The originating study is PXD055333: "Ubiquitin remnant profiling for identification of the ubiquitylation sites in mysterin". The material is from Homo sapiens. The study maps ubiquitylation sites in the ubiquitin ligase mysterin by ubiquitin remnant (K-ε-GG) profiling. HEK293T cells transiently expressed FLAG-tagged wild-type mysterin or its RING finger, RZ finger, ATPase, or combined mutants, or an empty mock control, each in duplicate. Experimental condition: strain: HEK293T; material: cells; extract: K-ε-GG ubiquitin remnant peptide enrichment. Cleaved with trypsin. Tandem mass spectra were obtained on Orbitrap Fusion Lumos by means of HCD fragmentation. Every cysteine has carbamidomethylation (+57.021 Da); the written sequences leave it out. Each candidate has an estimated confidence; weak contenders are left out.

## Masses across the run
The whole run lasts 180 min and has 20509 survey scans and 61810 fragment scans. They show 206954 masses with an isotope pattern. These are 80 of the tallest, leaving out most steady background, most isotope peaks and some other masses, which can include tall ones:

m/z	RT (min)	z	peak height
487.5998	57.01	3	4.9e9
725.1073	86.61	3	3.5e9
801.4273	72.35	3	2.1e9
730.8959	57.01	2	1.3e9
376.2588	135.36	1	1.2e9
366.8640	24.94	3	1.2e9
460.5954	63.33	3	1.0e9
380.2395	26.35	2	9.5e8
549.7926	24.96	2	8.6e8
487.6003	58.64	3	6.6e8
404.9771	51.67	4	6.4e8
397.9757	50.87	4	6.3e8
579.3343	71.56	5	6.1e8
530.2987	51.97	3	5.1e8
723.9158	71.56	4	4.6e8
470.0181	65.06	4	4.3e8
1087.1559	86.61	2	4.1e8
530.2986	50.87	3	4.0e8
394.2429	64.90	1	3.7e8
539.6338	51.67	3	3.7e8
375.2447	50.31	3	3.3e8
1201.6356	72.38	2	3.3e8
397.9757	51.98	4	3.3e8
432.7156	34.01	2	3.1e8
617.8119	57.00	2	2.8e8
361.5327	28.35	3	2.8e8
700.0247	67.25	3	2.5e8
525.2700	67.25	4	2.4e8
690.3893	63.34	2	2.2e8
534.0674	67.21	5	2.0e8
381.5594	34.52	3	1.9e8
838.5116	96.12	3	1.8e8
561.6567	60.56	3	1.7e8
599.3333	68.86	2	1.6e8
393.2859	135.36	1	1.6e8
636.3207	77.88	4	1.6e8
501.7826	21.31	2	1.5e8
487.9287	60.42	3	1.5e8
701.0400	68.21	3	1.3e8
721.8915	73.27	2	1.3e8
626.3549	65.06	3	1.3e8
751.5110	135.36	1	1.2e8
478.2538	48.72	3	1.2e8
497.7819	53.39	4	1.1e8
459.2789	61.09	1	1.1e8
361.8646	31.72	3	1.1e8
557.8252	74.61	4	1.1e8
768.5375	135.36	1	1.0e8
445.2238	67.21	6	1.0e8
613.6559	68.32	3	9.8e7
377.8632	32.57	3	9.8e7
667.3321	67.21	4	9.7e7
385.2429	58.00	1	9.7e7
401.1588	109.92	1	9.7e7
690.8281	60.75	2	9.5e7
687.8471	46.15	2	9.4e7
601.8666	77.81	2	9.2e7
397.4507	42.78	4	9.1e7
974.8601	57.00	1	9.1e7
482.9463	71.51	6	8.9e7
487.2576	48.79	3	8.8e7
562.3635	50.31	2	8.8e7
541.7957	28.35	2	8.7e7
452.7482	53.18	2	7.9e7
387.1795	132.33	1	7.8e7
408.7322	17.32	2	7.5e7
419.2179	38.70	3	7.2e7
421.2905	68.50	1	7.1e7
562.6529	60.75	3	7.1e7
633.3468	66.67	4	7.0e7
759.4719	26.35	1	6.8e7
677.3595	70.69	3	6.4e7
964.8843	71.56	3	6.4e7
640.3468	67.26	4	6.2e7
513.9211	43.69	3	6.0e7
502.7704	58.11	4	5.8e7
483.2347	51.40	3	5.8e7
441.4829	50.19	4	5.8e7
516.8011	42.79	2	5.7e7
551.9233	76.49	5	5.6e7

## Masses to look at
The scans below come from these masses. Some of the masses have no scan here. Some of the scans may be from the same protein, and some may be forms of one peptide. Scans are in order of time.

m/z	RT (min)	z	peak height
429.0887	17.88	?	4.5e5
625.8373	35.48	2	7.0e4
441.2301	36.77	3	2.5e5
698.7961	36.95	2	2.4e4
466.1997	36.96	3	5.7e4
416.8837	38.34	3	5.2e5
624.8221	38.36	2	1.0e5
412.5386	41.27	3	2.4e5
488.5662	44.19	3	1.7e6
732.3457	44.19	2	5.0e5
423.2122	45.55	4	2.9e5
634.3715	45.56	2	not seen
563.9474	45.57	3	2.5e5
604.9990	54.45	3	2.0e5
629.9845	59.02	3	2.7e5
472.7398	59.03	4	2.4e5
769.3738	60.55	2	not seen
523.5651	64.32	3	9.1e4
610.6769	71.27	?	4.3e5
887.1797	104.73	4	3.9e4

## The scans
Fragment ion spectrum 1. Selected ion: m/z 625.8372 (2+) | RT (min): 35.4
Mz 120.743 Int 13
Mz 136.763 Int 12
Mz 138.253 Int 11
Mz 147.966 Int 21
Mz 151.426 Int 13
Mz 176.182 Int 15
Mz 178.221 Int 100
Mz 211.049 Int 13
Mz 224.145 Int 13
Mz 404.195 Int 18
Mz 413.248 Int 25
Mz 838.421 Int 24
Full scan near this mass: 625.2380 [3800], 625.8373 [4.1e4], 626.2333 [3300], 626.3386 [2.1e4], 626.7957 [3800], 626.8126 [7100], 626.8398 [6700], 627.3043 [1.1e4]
Fragment annotation:
404.195 → y3 +PCK
838.421 → y7
413.248 → b3 +IGK(+114.04)
Match: IGK(+114.04)PHTVPCK, possible

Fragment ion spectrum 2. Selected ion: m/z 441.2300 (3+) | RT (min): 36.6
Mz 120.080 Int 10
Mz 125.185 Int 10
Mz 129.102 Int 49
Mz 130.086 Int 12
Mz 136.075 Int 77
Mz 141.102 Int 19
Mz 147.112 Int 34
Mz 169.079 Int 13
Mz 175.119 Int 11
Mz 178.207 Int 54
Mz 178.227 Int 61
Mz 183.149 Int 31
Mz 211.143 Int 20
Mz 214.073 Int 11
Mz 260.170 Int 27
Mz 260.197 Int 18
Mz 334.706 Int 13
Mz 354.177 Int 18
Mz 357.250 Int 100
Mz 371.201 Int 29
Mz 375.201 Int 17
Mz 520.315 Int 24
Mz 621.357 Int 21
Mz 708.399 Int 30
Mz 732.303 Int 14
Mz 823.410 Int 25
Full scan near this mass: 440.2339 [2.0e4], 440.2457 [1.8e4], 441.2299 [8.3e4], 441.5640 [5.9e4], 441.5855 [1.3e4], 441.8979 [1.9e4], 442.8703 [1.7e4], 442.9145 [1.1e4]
Fragment annotation:
147.112 → y1 +K
260.197 → y2 +I
357.250 → y3 +P
520.315 → y4 +Y
621.357 → y5 +T
708.399 → y6 +S
823.410 → y7 +D
371.201 → b2 +K(+114.04)Q
129.102 → y1-H2O
130.086 → y1-NH3
354.177 → b2-NH3
183.149 → int PI-CO
211.143 → int PI
136.075 → imm. Y
Match: K(+114.04)QQDSTYPIK, confident

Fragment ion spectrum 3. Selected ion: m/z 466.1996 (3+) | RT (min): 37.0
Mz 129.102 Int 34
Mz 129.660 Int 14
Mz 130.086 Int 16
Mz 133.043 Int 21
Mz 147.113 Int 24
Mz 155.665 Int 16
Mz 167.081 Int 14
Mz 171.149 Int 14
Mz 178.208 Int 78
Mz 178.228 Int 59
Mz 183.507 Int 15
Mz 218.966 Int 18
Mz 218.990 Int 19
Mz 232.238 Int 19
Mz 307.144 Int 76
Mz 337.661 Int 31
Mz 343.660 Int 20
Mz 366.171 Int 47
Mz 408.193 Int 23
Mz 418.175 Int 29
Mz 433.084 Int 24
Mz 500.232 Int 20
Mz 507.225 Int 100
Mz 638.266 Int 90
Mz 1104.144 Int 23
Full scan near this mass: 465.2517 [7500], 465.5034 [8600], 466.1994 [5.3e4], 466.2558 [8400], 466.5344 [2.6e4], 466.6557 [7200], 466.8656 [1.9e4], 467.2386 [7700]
Fragment annotation:
147.113 → y1 +K
307.144 → y2 +C
507.225 → y4 +AE
638.266 → y5 +M
500.232 → b3 +CPK(+114.04)
129.102 → y1-H2O
130.086 → y1-NH3
418.175 → y3-H2O
133.043 → a1
Match: CPK(+114.04)CVMAECK, confident

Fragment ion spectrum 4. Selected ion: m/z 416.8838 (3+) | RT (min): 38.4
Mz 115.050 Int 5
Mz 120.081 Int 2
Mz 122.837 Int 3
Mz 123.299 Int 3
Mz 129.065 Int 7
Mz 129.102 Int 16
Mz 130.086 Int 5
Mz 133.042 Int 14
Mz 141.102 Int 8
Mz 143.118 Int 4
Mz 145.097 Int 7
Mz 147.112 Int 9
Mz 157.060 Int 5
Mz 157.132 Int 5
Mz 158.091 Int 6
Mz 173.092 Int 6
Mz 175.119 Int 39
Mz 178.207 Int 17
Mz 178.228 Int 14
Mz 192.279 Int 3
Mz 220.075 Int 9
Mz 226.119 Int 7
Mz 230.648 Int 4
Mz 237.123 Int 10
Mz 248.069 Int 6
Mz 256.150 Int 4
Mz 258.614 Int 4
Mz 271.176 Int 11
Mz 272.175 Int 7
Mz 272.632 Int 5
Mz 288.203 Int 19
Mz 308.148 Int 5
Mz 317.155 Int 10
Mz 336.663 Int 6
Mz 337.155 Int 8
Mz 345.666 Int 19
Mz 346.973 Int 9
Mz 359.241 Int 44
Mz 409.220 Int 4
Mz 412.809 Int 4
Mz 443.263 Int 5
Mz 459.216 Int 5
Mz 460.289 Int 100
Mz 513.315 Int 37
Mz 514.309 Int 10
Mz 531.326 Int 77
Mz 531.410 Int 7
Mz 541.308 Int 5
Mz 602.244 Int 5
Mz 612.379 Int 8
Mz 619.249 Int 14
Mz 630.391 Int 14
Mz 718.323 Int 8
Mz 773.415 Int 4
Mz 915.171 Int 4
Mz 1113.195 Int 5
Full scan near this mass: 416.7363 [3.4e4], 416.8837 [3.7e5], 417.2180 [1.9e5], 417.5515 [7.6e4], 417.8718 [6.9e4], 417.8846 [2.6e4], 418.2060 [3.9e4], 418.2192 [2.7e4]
Fragment annotation:
175.119 → y1 +R
288.203 → y2 +I
359.241 → y3 +A
460.289 → y4 +T
230.648 → y4²⁺
531.326 → y5 +A
630.391 → y6 +V
248.069 → b2 +CS
619.249 → b4 +K(+114.04)E
718.323 → b5 +V
158.091 → y1-NH3
271.176 → y2-NH3
443.263 → y4-NH3
513.315 → y5-H2O
612.379 → y6-H2O
133.042 → a1
220.075 → a2
145.097 → int AT-CO
173.092 → int AT
459.216 → int SK(+114.04)E
Match: CSK(+114.04)EVATAIR, confident

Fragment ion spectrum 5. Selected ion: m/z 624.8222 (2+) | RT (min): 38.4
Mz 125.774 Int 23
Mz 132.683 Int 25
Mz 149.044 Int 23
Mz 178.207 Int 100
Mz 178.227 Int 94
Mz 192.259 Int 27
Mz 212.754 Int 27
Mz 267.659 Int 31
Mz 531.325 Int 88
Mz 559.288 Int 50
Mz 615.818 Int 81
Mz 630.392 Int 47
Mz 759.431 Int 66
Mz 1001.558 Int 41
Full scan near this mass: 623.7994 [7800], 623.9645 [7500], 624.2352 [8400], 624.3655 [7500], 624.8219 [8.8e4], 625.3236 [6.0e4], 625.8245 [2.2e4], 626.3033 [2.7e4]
Fragment annotation:
531.325 → y5
630.392 → y6 +V
759.431 → y7 +E
1001.558 → y8 +K(+114.04)
615.818 → p-H2O²⁺
Match: CSK(+114.04)EVATAIR, probable

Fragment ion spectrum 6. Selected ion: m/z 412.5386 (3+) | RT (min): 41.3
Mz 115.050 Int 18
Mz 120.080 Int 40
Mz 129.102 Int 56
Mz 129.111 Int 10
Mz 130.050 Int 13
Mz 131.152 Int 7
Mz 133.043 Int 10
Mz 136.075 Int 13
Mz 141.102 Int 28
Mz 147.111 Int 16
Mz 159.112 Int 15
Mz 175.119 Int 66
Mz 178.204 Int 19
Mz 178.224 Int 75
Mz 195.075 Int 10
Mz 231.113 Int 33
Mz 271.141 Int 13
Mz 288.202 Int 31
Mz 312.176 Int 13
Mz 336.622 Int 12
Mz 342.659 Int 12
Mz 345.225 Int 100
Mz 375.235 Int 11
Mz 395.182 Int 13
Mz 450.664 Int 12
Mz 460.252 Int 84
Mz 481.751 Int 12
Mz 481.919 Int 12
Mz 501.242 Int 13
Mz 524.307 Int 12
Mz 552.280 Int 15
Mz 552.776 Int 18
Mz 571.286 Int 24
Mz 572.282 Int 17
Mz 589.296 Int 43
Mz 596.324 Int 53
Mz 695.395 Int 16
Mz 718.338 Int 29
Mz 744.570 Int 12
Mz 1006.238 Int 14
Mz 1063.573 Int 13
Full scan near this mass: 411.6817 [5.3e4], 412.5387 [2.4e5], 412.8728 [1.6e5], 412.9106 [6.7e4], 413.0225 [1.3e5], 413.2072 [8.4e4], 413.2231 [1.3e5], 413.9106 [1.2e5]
Fragment annotation:
175.119 → y1 +R
288.202 → y2 +L
345.225 → y3 +G
460.252 → y4 +D
589.296 → y5 +E
718.338 → y6 +E
571.286 → y5-H2O
501.242 → b3-NH3
120.080 → imm. F
Match: QFK(+114.04)EEDGLR, confident

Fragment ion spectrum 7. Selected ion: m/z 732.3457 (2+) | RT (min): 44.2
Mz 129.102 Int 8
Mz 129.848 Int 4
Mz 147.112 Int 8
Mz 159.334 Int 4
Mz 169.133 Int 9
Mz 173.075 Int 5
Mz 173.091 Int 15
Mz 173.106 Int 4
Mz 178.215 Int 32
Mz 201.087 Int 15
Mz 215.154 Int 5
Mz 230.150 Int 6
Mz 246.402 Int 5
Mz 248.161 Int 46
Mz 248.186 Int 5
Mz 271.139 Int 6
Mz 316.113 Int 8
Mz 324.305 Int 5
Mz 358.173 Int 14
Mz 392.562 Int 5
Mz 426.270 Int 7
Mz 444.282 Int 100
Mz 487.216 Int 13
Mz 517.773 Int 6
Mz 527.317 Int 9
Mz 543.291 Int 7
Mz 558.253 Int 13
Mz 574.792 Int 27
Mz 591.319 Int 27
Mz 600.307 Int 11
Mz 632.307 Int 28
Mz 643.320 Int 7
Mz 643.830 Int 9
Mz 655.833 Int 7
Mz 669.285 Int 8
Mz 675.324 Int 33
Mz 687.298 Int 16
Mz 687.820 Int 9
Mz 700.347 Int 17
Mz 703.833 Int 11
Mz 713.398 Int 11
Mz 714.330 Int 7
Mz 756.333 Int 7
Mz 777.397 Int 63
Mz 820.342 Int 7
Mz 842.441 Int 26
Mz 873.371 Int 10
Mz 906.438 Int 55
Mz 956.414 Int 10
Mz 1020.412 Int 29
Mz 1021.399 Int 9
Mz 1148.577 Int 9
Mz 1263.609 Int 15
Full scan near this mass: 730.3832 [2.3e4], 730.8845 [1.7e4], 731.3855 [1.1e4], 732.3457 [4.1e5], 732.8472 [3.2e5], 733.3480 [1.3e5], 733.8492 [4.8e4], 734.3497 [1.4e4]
Fragment annotation:
147.112 → y1 +K
248.161 → y2 +T
444.282 → y4 +PV
591.319 → y5 +M(+15.99)
777.397 → y6 +W
906.438 → y7 +E
1148.577 → y8 +K(+114.04)
574.792 → y8²⁺
1263.609 → y9 +D
632.307 → y9²⁺
201.087 → b2 +AE
316.113 → b3 +D
558.253 → b4 +K(+114.04)
687.298 → b5 +E
873.371 → b6 +W
1020.412 → b7 +M(+15.99)
129.102 → y1-H2O
230.150 → y2-H2O
426.270 → y4-H2O
527.317 → y5-CH4SO
713.398 → y6-CH4SO
842.441 → y7-CH4SO
600.307 → y9-CH4SO²⁺
687.820 → y10-H2O²⁺
669.285 → b5-H2O
956.414 → b7-CH4SO
173.091 → a2
700.347 → p-CH4SO²⁺
358.173 → int DK(+114.04)
487.216 → int EDK(+114.04)
Match: AEDK(+114.04)EWM(+15.99)PVTK, confident

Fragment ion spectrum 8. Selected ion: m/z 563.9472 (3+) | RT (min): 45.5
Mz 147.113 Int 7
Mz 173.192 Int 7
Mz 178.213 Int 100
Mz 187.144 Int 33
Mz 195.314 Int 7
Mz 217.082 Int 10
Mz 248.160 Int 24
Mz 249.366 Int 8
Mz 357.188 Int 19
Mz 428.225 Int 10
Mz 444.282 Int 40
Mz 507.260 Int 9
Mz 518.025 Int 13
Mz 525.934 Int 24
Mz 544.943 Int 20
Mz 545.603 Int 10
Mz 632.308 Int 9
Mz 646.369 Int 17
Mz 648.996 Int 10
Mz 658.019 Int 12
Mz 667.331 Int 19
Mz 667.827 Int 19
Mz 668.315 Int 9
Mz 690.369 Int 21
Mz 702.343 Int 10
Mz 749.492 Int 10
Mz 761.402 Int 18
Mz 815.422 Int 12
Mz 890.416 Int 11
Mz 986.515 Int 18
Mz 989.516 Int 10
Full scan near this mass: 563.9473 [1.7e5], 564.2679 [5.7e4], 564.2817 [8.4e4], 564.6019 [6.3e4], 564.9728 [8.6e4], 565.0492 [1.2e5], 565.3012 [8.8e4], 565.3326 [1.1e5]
Relative to scan 7, the neutral mass is about 226.14 Da heavier. Shared peaks include that scan's y1, y2 and y4.
Fragment annotation:
147.113 → y1 +K
248.160 → y2 +T
444.282 → y4 +PV
761.402 → y6 +WM
667.331 → y11²⁺
525.934 → y12³⁺ +K(+114.04)
544.943 → y13³⁺ +G
357.188 → b3 +GGK(+114.04)
428.225 → b4 +A
667.827 → y11²⁺ M+1
Match: GGK(+114.04)AEDKEWMPVTK, probable

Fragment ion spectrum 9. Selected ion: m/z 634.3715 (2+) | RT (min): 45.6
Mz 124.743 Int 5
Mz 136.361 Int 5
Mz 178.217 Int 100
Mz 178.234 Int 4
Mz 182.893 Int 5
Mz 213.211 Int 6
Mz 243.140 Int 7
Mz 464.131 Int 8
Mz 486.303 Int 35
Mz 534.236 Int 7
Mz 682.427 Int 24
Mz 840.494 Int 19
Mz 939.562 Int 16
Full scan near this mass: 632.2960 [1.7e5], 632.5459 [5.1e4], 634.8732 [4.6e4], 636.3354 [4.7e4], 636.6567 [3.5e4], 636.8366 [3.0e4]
Fragment annotation:
486.303 → y3 +PK(+114.04)K
682.427 → y5 +PV
840.494 → y7 +SA
939.562 → y8 +V
Match: GTGIVSAPVPK(+114.04)K, probable; else GTGIVSAPVPKK(+114.04), unlikely

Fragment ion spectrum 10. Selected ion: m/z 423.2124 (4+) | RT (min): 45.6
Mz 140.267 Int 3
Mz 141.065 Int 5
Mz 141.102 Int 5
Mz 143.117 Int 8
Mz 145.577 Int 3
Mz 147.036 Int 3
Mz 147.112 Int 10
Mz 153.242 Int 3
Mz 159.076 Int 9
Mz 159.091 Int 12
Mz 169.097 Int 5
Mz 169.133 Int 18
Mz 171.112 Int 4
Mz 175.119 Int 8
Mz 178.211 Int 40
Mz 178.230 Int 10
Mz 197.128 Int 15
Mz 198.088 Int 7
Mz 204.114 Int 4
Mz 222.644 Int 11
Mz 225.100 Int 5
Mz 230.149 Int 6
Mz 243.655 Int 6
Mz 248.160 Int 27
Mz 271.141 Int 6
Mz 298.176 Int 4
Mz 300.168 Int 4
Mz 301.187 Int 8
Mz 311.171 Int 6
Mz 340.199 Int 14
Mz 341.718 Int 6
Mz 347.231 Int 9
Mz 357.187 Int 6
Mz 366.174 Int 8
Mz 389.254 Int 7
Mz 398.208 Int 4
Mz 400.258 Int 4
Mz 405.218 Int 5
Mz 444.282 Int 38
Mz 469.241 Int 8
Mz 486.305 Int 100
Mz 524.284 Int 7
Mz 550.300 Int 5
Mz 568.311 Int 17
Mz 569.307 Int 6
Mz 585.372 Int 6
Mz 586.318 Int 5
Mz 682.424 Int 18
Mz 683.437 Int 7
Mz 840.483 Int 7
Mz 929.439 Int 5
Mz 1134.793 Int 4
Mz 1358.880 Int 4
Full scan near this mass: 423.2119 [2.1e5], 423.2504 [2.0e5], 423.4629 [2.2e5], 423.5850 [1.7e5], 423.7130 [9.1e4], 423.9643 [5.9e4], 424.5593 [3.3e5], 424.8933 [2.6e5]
Same neutral mass as scan 8, at another charge and at about the same time. Recurring here: scan 8's b3, y1, y2 and y4.
Fragment annotation:
147.112 → y1 +K
248.160 → y2 +T
347.231 → y3 +V
444.282 → y4 +P
222.644 → y4²⁺
357.187 → b3 +GGK(+114.04)
929.439 → b8
230.149 → y2-H2O
298.176 → int PVT
159.091 → imm. W
Match: GGK(+114.04)AEDKEWMPVTK, likely; else GGKAEDK(+114.04)EWMPVTK, unlikely

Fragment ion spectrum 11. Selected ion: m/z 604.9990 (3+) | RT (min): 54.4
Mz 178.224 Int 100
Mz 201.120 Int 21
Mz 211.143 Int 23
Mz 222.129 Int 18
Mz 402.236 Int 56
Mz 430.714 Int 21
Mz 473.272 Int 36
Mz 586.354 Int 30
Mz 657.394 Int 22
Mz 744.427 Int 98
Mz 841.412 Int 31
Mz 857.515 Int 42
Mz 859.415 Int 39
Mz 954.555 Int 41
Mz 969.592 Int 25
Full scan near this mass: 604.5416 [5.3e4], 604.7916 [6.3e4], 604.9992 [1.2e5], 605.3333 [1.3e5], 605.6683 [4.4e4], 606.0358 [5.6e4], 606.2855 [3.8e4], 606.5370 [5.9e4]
Fragment annotation:
402.236 → y4
473.272 → y5 +A
586.354 → y6 +L
657.394 → y7 +A
744.427 → y8 +S
857.515 → y9 +I
954.555 → y10 +P
859.415 → b7
841.412 → b7-H2O
211.143 → int PI
Match: K(+114.04)TVQSNSPISALAPTGK, probable

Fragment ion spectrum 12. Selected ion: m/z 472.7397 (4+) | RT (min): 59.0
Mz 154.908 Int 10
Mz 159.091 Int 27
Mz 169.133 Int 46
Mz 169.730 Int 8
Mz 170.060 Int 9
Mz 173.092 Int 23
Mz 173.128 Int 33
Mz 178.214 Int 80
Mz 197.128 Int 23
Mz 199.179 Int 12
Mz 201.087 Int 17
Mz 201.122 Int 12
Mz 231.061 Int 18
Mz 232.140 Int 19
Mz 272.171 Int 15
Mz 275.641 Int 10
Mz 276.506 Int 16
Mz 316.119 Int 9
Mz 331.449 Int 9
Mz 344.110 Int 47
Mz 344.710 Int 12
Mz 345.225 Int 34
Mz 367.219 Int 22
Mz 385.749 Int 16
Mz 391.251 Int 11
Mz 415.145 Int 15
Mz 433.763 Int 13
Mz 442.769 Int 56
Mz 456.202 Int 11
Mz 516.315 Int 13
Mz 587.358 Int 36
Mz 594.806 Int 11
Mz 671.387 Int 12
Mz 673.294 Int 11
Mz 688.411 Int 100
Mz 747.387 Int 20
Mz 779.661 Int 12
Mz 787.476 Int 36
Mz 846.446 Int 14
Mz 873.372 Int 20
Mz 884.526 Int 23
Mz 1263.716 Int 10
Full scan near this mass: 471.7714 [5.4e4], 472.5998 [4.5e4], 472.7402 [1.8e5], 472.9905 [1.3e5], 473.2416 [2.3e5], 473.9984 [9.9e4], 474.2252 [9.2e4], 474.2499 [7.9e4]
Relative to scan 7, the neutral mass is about 424.25 Da heavier. The peaks in common include that scan's b2, b3 and b6.
Fragment annotation:
232.140 → y2 +GR
345.225 → y3 +L
587.358 → y4 +K(+114.04)
688.411 → y5 +T
344.710 → y5²⁺
787.476 → y6 +V
884.526 → y7 +P
442.769 → y7²⁺
201.087 → b2 +AE
316.119 → b3 +D
873.372 → b6 +K(+114.04)EW
671.387 → y5-NH3
433.763 → y7-H2O²⁺
173.092 → a2
169.133 → int PV-CO
173.128 → int VT-CO
197.128 → int PV
201.122 → int VT
673.294 → int DK(+114.04)EW
159.091 → imm. W
Match: AEDK(+114.04)EWMPVTK(+114.04)LGR, probable

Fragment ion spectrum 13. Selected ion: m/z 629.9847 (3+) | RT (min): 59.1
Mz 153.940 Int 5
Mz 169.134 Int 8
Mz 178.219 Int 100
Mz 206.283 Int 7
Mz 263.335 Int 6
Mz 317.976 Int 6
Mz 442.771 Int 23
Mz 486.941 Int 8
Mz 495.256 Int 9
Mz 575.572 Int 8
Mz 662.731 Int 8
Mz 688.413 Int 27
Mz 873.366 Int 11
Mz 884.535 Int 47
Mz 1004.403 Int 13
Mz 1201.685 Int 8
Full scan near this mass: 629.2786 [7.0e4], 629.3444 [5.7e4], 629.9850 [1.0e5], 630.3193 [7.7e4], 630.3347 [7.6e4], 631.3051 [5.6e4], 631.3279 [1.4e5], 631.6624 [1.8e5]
Fragment annotation:
688.413 → y5
884.535 → y7 +PV
442.771 → y7²⁺
873.366 → b6
Match: AEDK(+114.04)EWMPVTK(+114.04)LGR, unlikely

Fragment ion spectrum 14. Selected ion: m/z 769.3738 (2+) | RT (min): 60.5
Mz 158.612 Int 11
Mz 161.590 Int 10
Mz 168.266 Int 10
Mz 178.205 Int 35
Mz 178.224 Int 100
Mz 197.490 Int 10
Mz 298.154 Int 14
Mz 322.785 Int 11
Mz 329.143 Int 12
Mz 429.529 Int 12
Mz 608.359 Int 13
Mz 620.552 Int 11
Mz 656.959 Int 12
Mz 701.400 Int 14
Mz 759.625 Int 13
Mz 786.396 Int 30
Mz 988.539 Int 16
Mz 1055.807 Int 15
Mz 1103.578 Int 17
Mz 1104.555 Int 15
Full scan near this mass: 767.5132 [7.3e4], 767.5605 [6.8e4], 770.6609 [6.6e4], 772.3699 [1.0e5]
Fragment annotation:
701.400 → y5
988.539 → y7 +TW
1103.578 → y8 +D
Match: AESFDTWANK(+114.04)VR, probable

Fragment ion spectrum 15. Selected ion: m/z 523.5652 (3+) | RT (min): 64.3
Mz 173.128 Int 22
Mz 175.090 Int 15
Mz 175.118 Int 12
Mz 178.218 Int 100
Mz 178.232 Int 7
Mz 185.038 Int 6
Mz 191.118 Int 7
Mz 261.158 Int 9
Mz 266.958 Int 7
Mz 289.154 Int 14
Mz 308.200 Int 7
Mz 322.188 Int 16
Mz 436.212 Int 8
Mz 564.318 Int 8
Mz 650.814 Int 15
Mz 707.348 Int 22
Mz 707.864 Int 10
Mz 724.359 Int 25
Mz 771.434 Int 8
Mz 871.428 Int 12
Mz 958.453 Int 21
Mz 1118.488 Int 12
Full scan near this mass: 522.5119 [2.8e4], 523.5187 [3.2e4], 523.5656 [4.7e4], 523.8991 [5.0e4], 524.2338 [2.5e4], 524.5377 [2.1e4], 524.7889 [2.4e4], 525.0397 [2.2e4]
Fragment annotation:
175.118 → y1 +R
322.188 → y2 +F
564.318 → y3 +K(+114.04)
724.359 → y4 +C
871.428 → y5 +F
436.212 → y5²⁺
958.453 → y6 +S
1118.488 → y7 +C
175.090 → a2
Match: MAFTCSFCK(+114.04)FR, confident

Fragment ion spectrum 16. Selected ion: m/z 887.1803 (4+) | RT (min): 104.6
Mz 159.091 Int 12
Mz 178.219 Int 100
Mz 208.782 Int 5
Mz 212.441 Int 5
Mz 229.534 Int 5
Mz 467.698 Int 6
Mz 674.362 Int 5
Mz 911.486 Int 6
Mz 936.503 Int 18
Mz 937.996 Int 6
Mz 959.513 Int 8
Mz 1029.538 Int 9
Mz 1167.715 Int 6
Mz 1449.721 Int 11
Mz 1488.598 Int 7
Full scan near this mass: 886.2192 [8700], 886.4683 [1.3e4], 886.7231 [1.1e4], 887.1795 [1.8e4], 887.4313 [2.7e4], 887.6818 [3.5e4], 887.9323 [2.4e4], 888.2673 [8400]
Fragment annotation:
959.513 → y6
1449.721 → y10
936.503 → y14²⁺
1029.538 → y15²⁺ +W
1488.598 → b14
159.091 → imm. W
Match: TVHADLSNYDEDGAWPVLLDEFVEWQK(+114.04)VR, possible

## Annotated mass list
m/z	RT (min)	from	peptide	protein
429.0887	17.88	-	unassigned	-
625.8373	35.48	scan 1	IGK(+114.04)PHTVPCK (uncertain)	RPS2, if the peptide is right
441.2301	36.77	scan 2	K(+114.04)QQDSTYPIK	STT3A
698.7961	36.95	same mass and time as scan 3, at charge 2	CPK(+114.04)CVMAECK	KDM5C
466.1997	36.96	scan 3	CPK(+114.04)CVMAECK	KDM5C
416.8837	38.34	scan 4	CSK(+114.04)EVATAIR	RPS2
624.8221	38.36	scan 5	CSK(+114.04)EVATAIR	RPS2
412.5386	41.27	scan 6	QFK(+114.04)EEDGLR	VAPB
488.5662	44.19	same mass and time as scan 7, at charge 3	AEDK(+114.04)EWM(+15.99)PVTK	RPS2
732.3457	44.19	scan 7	AEDK(+114.04)EWM(+15.99)PVTK	RPS2
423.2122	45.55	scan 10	GGK(+114.04)AEDKEWMPVTK (site uncertain)	RPS2
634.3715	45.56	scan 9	GTGIVSAPVPK(+114.04)K (site uncertain)	RPS2
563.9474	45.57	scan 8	GGK(+114.04)AEDKEWMPVTK	RPS2
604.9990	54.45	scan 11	K(+114.04)TVQSNSPISALAPTGK	VAPB
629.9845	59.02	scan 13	AEDK(+114.04)EWMPVTK(+114.04)LGR (only a guess)	RPS2, if the peptide is right
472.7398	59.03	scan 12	AEDK(+114.04)EWMPVTK(+114.04)LGR	RPS2
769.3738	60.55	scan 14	AESFDTWANK(+114.04)VR	KDM5C (or a close relative)
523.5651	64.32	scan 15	MAFTCSFCK(+114.04)FR	ZNF326
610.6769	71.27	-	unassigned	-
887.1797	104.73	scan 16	TVHADLSNYDEDGAWPVLLDEFVEWQK(+114.04)VR (uncertain)	DCUN1D5, if the peptide is right

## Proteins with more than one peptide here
- Scans 3 and 14: 2 peptides of Lysine-specific demethylase 5C (KDM5C, P41229). These scans cover residues 368-377 and 767-778 of its 1560 residues. 1 of the peptides could also come from a close relative.
- Scans 4, 5, 7, 8, 9, 10 and 12: 5 peptides of Small ribosomal subunit protein uS5 (RPS2, P15880). These scans cover residues 52-68, 143-152 and 201-212 of its 293 residues. Scans 1 and 13 may belong here too.
- Scans 6 and 11: 2 peptides of Vesicle-associated membrane protein-associated protein B/C (VAPB, O95292). These scans cover residues 189-197 and 200-216 of its 243 residues.